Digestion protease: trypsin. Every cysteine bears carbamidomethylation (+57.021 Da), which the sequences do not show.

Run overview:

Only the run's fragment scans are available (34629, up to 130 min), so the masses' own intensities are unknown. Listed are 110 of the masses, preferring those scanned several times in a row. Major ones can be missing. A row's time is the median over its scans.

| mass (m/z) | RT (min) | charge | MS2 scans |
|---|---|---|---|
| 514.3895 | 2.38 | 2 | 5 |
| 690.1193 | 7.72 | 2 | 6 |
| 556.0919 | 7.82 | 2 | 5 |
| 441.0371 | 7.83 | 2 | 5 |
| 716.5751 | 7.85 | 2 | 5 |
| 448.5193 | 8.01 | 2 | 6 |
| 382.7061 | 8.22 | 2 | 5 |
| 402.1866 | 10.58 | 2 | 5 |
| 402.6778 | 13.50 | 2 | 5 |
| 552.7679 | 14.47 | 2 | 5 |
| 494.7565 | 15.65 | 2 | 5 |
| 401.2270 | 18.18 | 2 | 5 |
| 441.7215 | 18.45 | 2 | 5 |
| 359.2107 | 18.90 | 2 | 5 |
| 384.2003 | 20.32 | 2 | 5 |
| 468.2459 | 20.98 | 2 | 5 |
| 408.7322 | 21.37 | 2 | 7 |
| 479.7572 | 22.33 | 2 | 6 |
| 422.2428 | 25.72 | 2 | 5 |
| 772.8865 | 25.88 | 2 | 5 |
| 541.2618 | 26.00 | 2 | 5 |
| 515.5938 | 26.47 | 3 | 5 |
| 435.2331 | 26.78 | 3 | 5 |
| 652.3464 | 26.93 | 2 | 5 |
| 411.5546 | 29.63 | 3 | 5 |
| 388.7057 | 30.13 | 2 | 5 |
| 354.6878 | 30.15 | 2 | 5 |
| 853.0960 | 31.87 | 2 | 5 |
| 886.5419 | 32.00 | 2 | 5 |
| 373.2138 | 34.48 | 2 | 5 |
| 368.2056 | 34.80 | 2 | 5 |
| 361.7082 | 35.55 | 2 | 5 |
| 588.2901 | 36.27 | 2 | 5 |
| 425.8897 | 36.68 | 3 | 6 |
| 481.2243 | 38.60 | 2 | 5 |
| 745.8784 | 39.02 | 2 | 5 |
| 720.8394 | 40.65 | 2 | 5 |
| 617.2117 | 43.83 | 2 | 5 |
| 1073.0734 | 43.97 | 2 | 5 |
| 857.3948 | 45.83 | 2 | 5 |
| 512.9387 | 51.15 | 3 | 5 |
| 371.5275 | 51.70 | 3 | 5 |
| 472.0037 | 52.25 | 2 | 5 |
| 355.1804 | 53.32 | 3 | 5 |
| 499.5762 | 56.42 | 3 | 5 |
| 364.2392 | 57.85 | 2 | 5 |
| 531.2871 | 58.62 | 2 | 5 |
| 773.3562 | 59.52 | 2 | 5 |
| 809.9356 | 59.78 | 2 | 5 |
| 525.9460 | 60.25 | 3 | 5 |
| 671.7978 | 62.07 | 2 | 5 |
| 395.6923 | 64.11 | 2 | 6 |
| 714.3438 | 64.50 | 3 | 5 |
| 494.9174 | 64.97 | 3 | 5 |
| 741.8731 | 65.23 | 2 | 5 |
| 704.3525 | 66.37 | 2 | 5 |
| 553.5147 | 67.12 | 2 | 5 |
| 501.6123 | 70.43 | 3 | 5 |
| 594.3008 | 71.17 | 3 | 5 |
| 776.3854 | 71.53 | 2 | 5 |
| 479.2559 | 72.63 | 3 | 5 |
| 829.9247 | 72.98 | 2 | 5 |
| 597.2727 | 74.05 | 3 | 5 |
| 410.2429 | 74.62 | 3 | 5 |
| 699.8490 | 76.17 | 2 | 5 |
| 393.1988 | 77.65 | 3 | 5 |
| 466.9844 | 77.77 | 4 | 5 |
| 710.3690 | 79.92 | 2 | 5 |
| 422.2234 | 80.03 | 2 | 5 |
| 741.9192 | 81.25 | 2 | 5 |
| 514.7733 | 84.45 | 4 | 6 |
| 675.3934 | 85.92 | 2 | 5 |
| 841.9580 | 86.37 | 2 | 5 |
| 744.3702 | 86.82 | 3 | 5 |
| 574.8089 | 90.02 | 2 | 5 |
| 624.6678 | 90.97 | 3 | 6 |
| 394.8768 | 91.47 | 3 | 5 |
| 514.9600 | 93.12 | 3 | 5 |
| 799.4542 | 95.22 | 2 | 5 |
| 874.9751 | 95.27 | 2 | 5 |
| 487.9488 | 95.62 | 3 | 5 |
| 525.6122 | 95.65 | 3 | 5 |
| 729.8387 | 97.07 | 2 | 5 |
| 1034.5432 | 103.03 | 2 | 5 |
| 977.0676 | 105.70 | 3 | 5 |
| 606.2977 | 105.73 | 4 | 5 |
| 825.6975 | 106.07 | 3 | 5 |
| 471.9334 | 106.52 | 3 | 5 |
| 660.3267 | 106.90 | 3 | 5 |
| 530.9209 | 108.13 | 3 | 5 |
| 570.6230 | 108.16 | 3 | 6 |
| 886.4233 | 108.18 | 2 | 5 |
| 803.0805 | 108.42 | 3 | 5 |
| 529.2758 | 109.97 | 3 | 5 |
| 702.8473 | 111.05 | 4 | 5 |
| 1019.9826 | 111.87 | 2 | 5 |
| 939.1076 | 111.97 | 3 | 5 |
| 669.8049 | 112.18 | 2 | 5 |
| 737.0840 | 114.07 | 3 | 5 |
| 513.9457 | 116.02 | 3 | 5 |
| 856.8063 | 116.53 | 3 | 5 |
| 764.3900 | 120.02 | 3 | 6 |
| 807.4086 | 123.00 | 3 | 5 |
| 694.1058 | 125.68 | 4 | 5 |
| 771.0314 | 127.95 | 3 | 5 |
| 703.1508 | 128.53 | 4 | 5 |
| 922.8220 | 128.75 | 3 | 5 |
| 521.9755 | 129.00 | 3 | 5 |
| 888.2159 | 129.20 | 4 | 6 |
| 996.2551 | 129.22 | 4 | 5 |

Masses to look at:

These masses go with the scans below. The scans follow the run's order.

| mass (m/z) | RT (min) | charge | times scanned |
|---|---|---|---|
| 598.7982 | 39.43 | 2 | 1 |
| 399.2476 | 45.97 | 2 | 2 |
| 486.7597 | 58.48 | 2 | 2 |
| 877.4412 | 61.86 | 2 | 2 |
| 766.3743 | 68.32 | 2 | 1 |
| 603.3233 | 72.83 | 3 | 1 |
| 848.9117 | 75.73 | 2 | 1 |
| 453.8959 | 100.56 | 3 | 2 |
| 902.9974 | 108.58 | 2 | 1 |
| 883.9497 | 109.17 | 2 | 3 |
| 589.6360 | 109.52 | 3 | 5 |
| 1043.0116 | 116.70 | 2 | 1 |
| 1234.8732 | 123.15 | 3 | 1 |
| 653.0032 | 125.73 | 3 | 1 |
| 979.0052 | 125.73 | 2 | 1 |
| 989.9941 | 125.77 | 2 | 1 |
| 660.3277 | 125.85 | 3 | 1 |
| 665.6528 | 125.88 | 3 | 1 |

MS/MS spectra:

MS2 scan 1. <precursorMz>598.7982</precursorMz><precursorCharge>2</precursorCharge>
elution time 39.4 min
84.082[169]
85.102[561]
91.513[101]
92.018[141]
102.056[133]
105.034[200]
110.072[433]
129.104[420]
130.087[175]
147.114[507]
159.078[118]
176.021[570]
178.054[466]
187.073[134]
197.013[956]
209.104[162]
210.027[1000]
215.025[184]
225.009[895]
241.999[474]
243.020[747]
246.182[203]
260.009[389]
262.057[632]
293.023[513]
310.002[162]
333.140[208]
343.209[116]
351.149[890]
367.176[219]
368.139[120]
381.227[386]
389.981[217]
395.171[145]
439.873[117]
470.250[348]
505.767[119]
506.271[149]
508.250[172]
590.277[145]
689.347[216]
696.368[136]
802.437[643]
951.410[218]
Ions assigned: y1 147.114, y2 246.182, y6 689.347, y7 802.437, y8++ 470.250, y9++ 505.767, b2 187.073, b4 395.171, b5 508.250, b9 951.410, y1-H2O 129.104, y1-NH3 130.087, a2 159.078, a4 367.176, precursor-NH3++ 590.277, imm. K-NH3 84.082, imm. E 102.056, imm. H 110.072, y9++ isotope 506.271
Shortlist:
  ADAHLAENEVK (0.99)

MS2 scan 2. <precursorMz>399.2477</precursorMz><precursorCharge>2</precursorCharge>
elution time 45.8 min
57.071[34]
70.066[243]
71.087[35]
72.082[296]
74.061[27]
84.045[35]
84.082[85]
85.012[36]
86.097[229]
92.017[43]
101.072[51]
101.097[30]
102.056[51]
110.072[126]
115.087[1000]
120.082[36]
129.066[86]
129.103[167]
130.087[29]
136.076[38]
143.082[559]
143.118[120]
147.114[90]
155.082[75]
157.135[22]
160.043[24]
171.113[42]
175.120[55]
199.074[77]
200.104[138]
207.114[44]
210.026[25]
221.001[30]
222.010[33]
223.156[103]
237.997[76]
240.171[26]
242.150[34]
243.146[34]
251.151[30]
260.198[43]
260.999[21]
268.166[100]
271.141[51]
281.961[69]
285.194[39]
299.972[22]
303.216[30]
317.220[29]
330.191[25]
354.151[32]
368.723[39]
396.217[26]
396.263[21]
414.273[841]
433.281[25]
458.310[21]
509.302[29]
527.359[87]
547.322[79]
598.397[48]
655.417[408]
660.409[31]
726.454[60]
Ions assigned: y1 147.114, y2 260.198, y3 317.220, y4 414.273, y5 527.359, y6 598.397, y7 655.417, y8 726.454, b2 143.082, b3 200.104, b4 271.141, y1-H2O 129.103, y1-NH3 130.087, y4-H2O 396.263, a2 115.087, a4 243.146, internal AG-CO 101.072, internal AG 129.066, internal GI-CO 143.118, internal PG 155.082, internal GI 171.113, internal GAI 242.150, internal IPG 268.166, imm. P 70.066, imm. K-NH3 84.082, imm. L/I 86.097
Shortlist:
  AAGAIPGIK (0.99)

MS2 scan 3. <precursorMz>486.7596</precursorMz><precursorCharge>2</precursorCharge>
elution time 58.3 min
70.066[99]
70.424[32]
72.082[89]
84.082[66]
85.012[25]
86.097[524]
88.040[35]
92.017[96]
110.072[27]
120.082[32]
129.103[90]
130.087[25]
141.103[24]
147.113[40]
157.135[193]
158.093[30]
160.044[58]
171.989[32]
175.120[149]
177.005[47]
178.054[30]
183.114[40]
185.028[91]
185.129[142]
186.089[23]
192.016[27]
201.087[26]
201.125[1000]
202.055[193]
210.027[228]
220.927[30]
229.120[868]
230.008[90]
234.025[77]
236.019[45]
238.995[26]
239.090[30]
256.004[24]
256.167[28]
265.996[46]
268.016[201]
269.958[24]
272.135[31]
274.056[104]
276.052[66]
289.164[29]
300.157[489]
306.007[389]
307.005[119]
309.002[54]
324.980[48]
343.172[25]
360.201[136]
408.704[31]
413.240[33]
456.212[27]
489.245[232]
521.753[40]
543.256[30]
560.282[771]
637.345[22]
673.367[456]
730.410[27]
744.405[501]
Ions assigned: y1 175.120, y2 289.164, y3 360.201, y4 489.245, y5 560.282, y6 673.367, y7 744.405, b2 229.120, b3 300.157, b4 413.240, y1-NH3 158.093, y2-NH3 272.135, y3-NH3 343.172, y5-NH3 543.256, a1 88.040, a2 201.125, internal LA-CO 157.135, internal LA 185.129, internal AN 186.089, internal AE 201.087, internal ALA 256.167, imm. L/I 86.097
Shortlist:
  DLALAEANR (0.99)

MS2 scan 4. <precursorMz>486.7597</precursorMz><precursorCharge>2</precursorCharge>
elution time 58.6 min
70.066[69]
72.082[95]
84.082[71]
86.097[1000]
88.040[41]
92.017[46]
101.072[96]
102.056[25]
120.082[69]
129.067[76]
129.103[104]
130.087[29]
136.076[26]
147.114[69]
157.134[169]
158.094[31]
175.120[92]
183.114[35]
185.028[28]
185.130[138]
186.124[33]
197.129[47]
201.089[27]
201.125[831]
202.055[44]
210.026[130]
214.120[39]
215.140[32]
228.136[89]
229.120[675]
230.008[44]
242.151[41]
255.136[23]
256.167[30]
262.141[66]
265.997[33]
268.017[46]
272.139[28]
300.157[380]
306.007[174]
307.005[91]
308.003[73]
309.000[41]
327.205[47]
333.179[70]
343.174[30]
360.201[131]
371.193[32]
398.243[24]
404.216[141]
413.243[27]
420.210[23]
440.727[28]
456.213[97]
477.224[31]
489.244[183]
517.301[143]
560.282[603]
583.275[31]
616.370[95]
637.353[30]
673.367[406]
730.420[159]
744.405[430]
The same precursor as scan 3 and at about the same time. The peaks in common include scan 3's b3, b4, y1, y3, y4, y5, y6 and y7.
Ions assigned: y1 175.120, y3 360.201, y4 489.244, y5 560.282, y6 673.367, y7 744.405, b2 229.120, b3 300.157, b4 413.243, y1-NH3 158.094, y2-NH3 272.139, y3-NH3 343.174, a1 88.040, a2 201.125, internal LA-CO 157.134, internal LA 185.130, internal AE 201.089, internal ALA 256.167, imm. L/I 86.097, imm. E 102.056
Shortlist:
  DLALAEANR (0.99)
Probably co-isolated: GAINVLAADK [z=2] - b2 129.067, y1 147.114, b3 242.151, y2 262.141, y3 333.179, y4 404.216, y5 517.301, y6 616.370

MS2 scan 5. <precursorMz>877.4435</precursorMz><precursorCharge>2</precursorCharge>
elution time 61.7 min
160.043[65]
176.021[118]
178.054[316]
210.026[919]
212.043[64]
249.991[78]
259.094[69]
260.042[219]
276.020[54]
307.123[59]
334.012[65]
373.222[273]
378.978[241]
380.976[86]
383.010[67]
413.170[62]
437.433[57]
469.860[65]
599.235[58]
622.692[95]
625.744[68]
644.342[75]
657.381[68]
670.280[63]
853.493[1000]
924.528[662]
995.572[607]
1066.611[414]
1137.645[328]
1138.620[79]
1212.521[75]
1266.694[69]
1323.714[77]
Ions assigned: y3 373.222, y6 657.381, y8 853.493, y9 924.528, y10 995.572, y11 1066.611, y12 1137.645, y13 1266.694, y14 1323.714, b2 259.094, b4-H2O 413.170, b6-H2O 599.235, b7-H2O 670.280
Shortlist:
  EEATGEAAAAPVQGVPTR (0.99)

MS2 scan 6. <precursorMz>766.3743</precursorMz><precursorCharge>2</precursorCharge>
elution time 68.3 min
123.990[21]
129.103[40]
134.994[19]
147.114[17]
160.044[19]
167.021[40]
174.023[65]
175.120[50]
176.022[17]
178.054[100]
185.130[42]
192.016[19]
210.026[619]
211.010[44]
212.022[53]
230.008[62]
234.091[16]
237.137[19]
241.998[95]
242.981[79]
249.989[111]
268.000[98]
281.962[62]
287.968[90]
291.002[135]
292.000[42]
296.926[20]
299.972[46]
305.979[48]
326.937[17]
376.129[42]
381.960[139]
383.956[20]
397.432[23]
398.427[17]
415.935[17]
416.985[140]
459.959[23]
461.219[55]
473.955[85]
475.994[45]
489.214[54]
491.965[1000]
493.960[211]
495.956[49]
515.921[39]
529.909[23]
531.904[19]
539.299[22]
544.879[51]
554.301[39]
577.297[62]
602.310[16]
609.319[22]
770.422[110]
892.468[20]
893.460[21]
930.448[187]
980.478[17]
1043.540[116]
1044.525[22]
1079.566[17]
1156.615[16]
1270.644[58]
Ions assigned: y1 175.120, y7 770.422, y8 930.448, y9 1043.540, y10 1156.615, y12 1270.644, b4 376.129, b5 489.214, a2 234.091, a5 461.219
Shortlist:
  CTGGLICPAQAVER (0.90)

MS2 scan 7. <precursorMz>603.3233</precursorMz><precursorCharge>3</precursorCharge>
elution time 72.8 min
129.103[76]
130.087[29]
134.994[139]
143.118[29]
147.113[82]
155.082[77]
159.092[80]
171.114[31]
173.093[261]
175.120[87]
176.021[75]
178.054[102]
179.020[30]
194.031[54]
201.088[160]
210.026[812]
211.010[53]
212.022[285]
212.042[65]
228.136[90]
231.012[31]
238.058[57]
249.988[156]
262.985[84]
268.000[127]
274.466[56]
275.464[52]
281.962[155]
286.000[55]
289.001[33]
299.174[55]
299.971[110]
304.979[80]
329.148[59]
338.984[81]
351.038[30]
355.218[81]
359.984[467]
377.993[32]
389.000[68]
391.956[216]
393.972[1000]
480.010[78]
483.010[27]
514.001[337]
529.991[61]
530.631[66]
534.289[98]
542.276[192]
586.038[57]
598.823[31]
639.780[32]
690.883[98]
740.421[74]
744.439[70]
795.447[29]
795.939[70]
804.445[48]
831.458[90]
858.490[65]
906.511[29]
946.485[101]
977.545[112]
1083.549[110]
Ions assigned: y1 147.113, y5 534.289, y7 744.439, y8 831.458, y9 946.485, y10 1083.549, y10++ 542.276, y11++ 598.823, y13++ 690.883, y14++ 740.421, y15++ 804.445, b2 201.088, b3 329.148, y1-H2O 129.103, y1-NH3 130.087, y15-H2O++ 795.447, y15-NH3++ 795.939, a2 173.093, internal QVA 299.174
Shortlist:
  AEQVALIHDSPITGTQK (0.99)

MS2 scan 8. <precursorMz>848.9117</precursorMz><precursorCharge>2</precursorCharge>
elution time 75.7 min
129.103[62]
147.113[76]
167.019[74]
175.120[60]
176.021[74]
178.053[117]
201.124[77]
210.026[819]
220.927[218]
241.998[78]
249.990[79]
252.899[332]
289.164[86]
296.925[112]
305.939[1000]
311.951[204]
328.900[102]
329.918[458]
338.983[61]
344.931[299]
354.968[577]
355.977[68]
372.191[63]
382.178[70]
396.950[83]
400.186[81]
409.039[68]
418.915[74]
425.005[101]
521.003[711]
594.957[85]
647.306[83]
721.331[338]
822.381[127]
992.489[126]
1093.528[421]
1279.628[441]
Ions assigned: y1 175.120, y2 289.164, y6 721.331, y7 822.381, y9 992.489, y10 1093.528, y12 1279.628, b5-H2O 400.186
Shortlist:
  SGSSVSVTGLTPYGDNR (0.90)

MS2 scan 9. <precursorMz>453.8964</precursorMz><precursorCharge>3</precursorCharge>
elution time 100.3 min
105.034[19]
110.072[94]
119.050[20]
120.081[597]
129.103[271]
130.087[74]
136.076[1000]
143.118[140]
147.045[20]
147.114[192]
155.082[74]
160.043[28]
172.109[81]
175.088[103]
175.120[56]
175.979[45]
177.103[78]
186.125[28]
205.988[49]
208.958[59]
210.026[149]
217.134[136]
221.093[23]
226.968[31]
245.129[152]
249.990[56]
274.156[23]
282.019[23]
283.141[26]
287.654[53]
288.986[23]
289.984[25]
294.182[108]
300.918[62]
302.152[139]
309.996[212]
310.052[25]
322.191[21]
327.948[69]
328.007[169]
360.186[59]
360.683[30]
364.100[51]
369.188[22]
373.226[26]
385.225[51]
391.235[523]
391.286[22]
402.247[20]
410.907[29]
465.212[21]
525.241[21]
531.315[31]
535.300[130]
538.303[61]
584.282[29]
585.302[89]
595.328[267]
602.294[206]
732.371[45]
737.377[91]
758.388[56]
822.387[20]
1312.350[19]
Ions assigned: y1 147.114, y2 294.182, y3 391.235, y4 538.303, y5 595.328, y6 758.388, b6 602.294, b8 822.387, y1-H2O 129.103, y1-NH3 130.087, y3-H2O 373.226, b3-H2O 283.141, b6-H2O 584.282, b10-NH3++ 525.241, internal PG 155.082, internal GK 186.125, internal FP-CO 217.134, internal YG 221.093, internal FP 245.129, internal PGF 302.152, internal PGFY 465.212, imm. F 120.081, imm. Y 136.076
Shortlist:
  DGKPGFYGFPFK (0.99)

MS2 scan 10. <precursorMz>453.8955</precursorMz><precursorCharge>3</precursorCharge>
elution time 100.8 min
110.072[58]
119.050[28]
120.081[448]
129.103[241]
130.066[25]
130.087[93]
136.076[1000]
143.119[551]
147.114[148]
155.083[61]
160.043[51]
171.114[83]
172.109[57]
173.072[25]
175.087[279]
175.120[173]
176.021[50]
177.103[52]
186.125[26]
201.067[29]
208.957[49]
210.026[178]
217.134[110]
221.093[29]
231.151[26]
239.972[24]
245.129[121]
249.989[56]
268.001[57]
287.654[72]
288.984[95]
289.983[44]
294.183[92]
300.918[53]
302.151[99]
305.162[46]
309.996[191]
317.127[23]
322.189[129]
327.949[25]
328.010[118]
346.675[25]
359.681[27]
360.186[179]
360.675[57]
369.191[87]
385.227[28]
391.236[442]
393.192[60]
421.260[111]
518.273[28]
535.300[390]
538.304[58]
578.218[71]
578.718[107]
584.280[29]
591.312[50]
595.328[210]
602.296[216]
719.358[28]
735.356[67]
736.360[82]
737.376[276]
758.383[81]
The same precursor as scan 9 and at about the same time. The peaks in common include scan 9's b6, y1, y2, y3, y4, y5 and y6.
Ions assigned: y1 147.114, y2 294.183, y3 391.236, y4 538.304, y5 595.328, y6 758.383, b6 602.296, y1-H2O 129.103, y1-NH3 130.087, b6-H2O 584.280, internal PGF 302.151, imm. F 120.081, imm. Y 136.076
Shortlist:
  DGKPGFYGFPFK (0.99)

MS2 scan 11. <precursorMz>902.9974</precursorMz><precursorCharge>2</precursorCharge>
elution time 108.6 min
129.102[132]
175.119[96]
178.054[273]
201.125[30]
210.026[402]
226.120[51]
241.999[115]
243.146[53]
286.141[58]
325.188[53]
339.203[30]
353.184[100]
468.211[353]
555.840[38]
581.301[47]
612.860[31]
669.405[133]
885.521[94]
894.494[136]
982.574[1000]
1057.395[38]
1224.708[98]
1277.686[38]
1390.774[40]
Ions assigned: y1 175.119, y8 885.521, y9 982.574, y10++ 555.840, y11 1224.708, y11++ 612.860, y12++ 669.405, b4 353.184, b5 468.211, b6 581.301, a4 325.188, precursor-NH3++ 894.494, internal NK 243.146, internal GID 286.141
Shortlist:
  (-17.03)-QAGIDLNKPGLEIINAR (0.90)

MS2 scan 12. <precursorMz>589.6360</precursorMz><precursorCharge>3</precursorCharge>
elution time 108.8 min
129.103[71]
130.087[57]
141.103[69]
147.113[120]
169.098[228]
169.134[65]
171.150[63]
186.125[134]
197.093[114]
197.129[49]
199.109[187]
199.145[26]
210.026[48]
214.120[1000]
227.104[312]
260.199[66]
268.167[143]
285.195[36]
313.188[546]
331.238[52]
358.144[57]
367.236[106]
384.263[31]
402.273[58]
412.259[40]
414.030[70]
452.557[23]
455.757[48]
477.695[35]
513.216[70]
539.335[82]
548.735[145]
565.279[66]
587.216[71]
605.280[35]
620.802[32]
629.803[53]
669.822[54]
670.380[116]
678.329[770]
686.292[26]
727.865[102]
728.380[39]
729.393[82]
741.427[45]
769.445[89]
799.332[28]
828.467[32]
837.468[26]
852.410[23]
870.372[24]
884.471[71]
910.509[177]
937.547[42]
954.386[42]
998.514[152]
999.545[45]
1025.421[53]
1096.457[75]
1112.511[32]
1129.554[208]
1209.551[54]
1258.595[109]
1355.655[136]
Ions assigned: y1 147.113, y2 260.199, y3 331.238, y4 402.273, y5 539.335, y6 670.380, y7 769.445, y8 884.471, y9 998.514, y10 1129.554, y10++ 565.279, y11 1258.595, y11++ 629.803, y12 1355.655, y12++ 678.329, y13++ 727.865, b2 214.120, b3 313.188, b4 412.259, y1-H2O 129.103, y1-NH3 130.087, y4-H2O 384.263, y11-H2O++ 620.802, y12-NH3++ 669.822, b2-NH3 197.093, a2 186.125, a3 285.195, internal VP-CO 169.134, internal VV-CO 171.150, internal VP 197.129, internal PE-CO 199.109, internal VV 199.145, internal PE 227.104, internal PEM 358.144, internal PEMND 587.216
Shortlist:
  VNVVPEMNDVMHAAIK (0.99)

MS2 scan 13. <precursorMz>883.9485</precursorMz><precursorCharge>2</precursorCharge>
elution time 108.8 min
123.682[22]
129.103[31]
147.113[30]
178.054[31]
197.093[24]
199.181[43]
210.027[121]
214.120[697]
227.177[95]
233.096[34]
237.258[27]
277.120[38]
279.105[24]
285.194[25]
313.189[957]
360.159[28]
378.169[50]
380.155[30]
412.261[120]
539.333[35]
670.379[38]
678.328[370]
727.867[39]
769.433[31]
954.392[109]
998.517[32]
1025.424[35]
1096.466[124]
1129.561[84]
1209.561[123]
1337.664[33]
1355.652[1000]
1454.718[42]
The same neutral mass as scan 12, in a different charge state and at about the same time. Recurring here: scan 12's y5, y6, y7, y9, y10, y12, y12++ and y13++.
Ions assigned: y1 147.113, y5 539.333, y6 670.379, y7 769.433, y9 998.517, y10 1129.561, y12 1355.652, y12++ 678.328, y13 1454.718, y13++ 727.867, b2 214.120, b3 313.189, b4 412.261, y1-H2O 129.103, y12-H2O 1337.664, b2-NH3 197.093, a3 285.194
Shortlist:
  VNVVPEMNDVMHAAIK (0.99)

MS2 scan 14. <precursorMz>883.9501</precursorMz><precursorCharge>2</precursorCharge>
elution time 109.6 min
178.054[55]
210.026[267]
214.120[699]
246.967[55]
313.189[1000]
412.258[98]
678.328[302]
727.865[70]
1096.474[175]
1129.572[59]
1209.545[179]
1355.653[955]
Same neutral mass as scan 12, at another charge. The peaks in common include scan 12's b2, b3, b4, y12, y12++ and y13++.
Ions assigned: y12 1355.653, y12++ 678.328, y13++ 727.865, b2 214.120, b3 313.189, b4 412.258
Shortlist:
  VNVVPEMNDVMHAAIK (0.60)

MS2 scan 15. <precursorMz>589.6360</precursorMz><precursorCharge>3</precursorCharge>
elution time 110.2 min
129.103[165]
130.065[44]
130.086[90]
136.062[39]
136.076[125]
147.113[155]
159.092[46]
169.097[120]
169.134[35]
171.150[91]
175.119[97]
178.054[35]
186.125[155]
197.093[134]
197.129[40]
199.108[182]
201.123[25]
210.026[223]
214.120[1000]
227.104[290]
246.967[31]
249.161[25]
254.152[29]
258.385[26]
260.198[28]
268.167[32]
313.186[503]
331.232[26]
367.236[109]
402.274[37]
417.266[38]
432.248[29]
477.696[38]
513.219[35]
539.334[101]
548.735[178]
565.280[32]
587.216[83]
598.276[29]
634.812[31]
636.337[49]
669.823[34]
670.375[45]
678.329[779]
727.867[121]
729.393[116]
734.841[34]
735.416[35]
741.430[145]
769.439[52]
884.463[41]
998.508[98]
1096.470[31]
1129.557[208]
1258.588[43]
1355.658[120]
The same precursor as scan 12. Recurring here: scan 12's y8, y9, y10, y10++, y11, y12, y12++ and y13++.
Ions assigned: y1 147.113, y2 260.198, y3 331.232, y4 402.274, y5 539.334, y6 670.375, y7 769.439, y8 884.463, y9 998.508, y10 1129.557, y10++ 565.280, y11 1258.588, y12 1355.658, y12++ 678.329, y13++ 727.867, b2 214.120, b3 313.186, y1-H2O 129.103, y1-NH3 130.086, y12-NH3++ 669.823, b2-NH3 197.093, a2 186.125, internal VP-CO 169.134, internal VP 197.129, internal PE-CO 199.108, internal PE 227.104, internal PEMND 587.216
Shortlist:
  VNVVPEMNDVMHAAIK (0.99)

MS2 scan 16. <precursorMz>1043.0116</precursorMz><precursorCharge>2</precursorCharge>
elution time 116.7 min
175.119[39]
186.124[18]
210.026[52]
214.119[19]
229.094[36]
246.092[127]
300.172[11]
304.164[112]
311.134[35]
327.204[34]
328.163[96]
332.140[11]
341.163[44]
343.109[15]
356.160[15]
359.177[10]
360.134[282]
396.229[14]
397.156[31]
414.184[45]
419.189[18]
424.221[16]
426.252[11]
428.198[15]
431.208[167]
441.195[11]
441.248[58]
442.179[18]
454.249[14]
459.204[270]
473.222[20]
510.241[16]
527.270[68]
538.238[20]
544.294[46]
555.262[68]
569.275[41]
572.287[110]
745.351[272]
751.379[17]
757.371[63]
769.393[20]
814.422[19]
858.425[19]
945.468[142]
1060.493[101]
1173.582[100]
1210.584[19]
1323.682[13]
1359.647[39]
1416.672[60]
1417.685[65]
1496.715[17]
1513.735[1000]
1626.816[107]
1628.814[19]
Ions assigned: y1 175.119, y2 304.164, y3 419.189, y6 745.351, y7 858.425, y8 945.468, y9 1060.493, y10 1173.582, y11 1359.647, y12 1416.672, y13 1513.735, y13++ 757.371, y14 1626.816, b2 246.092, b3 360.134, b4 459.204, b5 572.287, y13-NH3 1496.715, b3-NH3 343.109, b4-H2O 441.195, b4-NH3 442.179, b5-NH3 555.262, a3 332.140, a4 431.208, a5 544.294, internal NV-CO 186.124, internal NV 214.119, internal NN 229.094, internal WI 300.172, internal NVL 327.204, internal NNV 328.163, internal PGW 341.163, internal NNVL 441.248, internal LPGW 454.249, internal PGWID 569.275, y12 isotope 1417.685
Shortlist:
  MNNVLPGWIDSLPQTDER (0.99)

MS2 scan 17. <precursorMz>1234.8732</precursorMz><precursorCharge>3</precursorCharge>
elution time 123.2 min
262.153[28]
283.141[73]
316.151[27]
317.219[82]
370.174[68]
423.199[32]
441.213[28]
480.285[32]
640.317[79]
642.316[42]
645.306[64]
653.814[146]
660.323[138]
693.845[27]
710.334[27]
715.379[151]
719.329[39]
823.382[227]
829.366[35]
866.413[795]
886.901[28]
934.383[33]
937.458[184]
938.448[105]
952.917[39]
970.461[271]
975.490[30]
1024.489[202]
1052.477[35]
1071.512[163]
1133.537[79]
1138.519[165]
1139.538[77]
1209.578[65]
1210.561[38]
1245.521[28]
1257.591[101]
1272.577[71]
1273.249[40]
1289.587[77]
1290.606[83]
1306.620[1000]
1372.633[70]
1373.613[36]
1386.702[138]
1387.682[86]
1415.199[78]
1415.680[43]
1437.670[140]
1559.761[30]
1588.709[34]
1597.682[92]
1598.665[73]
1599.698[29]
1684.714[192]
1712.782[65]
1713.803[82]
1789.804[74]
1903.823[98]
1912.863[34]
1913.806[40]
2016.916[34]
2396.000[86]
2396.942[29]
Ions assigned: no assignments
Shortlist: none found
Part of the spectrum fits: KDTDSLYFTWDTDSIDISCMPANSAPECYGLK [z=3] - y3 317.219, y4 480.285, y5 640.317, b6 660.323, b7 823.382, y7 866.413, y10 1138.519, y14 1597.682, y15 1684.714, b16 1903.823, b17 2016.916

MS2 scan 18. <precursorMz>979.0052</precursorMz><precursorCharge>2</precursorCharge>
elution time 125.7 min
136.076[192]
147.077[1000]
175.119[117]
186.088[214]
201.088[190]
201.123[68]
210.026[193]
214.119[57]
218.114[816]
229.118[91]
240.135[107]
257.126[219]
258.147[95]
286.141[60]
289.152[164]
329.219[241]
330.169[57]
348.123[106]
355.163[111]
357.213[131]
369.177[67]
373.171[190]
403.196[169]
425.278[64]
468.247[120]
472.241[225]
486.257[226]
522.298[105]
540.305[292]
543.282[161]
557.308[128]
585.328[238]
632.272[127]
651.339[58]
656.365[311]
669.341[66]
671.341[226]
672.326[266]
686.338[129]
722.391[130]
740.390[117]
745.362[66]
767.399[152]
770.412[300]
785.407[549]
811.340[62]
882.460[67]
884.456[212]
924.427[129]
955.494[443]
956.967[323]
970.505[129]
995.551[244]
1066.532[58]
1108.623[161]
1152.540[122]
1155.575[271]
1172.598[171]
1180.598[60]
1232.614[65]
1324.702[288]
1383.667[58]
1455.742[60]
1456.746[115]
Ions assigned: y1 147.077, y2 218.114, y3 289.152, y4 403.196, y11 1172.598, b2 201.123, b3 258.147, b4 357.213, b5 486.257, b6 585.328, b7 656.365, b8 785.407, b9 882.460, b10 995.551, b11 1108.623, b13 1324.702, b14 1455.742, y2-NH3 201.088, y11-NH3 1155.575, b3-H2O 240.135, b5-H2O 468.247, b8-H2O 767.399, a4 329.219, internal NA 186.088, internal VN 214.119, internal VE 229.118, internal NAA 257.126, internal GVE 286.141, internal LTD 330.169, internal TDM 348.123, internal SGVE 373.171, internal PILT 425.278, internal PILTD 540.305, internal PILTDM 671.341
Shortlist:
  LSGVEVAEPILTDMVNAAQ (0.99)

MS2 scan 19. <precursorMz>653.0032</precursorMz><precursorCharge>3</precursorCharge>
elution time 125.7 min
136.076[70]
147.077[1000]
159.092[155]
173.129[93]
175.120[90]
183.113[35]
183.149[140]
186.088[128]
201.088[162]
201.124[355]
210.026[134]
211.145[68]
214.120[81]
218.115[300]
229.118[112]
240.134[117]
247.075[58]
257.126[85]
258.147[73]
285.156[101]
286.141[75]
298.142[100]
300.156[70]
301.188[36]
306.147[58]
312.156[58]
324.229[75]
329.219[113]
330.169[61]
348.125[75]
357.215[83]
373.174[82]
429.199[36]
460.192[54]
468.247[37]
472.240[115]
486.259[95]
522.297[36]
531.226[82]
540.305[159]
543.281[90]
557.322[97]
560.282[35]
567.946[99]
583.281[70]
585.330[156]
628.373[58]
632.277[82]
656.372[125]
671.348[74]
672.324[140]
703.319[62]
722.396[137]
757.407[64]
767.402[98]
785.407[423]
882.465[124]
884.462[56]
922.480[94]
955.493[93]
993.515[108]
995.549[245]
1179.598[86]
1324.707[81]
The same neutral mass as scan 18, at another charge and at about the same time. The peaks in common include scan 18's b6, b7, b8, b9, b10, b13, y1 and y2.
Ions assigned: y1 147.077, y2 218.115, b2 201.124, b3 258.147, b4 357.215, b5 486.259, b6 585.330, b7 656.372, b8 785.407, b9 882.465, b10 995.549, b13 1324.707, y2-NH3 201.088, b2-H2O 183.113, b3-H2O 240.134, b5-H2O 468.247, b8-H2O 767.402, a2 173.129, a4 329.219, a7 628.373, internal PI-CO 183.149, internal NA 186.088, internal PI 211.145, internal VN 214.120, internal DM 247.075, internal NAA 257.126, internal VNA 285.156, internal GVE 286.141, internal AEP 298.142, internal EVA 300.156, internal LTD-H2O 312.156, internal PIL 324.229, internal LTD 330.169, internal TDM 348.125, internal SGVE 373.174, internal EVAE 429.199, internal DMVN 460.192, internal PILTD 540.305, internal PILTDM 671.348
Shortlist:
  LSGVEVAEPILTDMVNAAQ (0.99)
Probably co-isolated: DISAFLMWAAEPHLEAR [z=3] - y1 175.120, b2 229.118, y6 722.396, y8 922.480, y9 993.515, y10 1179.598

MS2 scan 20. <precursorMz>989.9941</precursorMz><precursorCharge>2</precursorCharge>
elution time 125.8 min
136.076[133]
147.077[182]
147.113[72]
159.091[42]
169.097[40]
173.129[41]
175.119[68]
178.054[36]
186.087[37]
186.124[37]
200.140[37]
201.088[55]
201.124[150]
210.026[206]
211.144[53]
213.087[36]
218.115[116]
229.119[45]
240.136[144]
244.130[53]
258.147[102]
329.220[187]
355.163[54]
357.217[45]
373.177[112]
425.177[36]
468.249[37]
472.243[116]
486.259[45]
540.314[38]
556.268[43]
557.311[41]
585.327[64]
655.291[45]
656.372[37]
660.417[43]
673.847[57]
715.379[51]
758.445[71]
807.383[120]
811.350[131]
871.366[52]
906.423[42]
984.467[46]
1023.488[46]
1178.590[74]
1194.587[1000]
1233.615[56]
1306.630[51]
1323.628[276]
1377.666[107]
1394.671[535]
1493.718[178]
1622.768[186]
Ions assigned: no assignments
Shortlist: unassigned

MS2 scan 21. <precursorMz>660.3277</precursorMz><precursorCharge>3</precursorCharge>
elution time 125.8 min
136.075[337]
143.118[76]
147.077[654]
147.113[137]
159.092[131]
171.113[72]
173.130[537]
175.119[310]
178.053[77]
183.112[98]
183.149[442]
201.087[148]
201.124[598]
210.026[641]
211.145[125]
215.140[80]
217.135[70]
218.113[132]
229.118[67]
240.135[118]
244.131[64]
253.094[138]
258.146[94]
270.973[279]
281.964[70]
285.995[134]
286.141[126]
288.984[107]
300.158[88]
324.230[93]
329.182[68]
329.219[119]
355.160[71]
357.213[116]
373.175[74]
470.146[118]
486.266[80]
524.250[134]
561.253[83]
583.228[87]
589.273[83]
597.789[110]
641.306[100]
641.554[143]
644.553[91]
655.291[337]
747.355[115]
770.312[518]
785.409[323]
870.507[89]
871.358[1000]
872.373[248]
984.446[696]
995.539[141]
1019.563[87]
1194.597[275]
Ions assigned: no assignments
Shortlist: no peptide assigned

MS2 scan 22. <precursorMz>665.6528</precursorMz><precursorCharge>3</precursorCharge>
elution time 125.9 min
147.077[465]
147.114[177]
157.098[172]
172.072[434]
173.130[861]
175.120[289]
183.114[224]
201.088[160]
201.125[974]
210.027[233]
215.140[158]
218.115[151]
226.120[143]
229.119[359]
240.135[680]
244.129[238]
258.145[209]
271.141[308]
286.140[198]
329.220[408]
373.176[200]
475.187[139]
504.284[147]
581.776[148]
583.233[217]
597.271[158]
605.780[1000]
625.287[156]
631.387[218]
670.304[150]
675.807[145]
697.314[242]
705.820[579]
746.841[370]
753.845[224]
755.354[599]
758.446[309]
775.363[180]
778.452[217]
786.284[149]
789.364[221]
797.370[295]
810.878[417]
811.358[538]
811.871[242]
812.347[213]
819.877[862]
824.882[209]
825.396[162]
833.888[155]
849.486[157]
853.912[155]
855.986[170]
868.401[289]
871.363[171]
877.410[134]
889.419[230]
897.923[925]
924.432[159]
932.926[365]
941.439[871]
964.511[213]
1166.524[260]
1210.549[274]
Ions assigned: y1 147.077, y2 218.115, y7 786.284, y11 1210.549, b2 201.125, b3 258.145, y2-NH3 201.088, y3-H2O 271.141, b2-H2O 183.114, b3-H2O 240.135, a2 173.130, internal SGV-H2O 226.120, internal SGV 244.129, internal GVE 286.140, internal SGVE 373.176
Shortlist:
  LSGVEVAEPILTDMVNAAQ with a calcium ion in place of two protons (+37.947 Da) (unlocalised) (0.40)

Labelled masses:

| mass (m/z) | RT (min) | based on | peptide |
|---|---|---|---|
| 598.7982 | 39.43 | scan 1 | ADAHLAENEVK |
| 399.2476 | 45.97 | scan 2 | AAGAIPGIK |
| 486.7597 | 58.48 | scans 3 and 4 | DLALAEANR |
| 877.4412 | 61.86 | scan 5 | EEATGEAAAAPVQGVPTR |
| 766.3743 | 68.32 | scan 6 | CTGGLICPAQAVER |
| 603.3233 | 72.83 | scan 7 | AEQVALIHDSPITGTQK |
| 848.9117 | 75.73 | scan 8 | SGSSVSVTGLTPYGDNR |
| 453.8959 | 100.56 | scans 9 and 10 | DGKPGFYGFPFK |
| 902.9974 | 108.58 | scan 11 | (-17.03)-QAGIDLNKPGLEIINAR |
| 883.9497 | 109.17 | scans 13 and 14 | VNVVPEMNDVMHAAIK |
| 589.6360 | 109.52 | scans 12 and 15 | VNVVPEMNDVMHAAIK |
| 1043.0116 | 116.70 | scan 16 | MNNVLPGWIDSLPQTDER |
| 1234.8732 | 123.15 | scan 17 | no label |
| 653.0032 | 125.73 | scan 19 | LSGVEVAEPILTDMVNAAQ |
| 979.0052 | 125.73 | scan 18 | LSGVEVAEPILTDMVNAAQ |
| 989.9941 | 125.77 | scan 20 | no label |
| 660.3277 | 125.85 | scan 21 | no label |
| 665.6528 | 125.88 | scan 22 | LSGVEVAEPILTDMVNAAQ, carrying a calcium ion in place of two protons (+37.947 Da) at an undetermined site (only a guess) |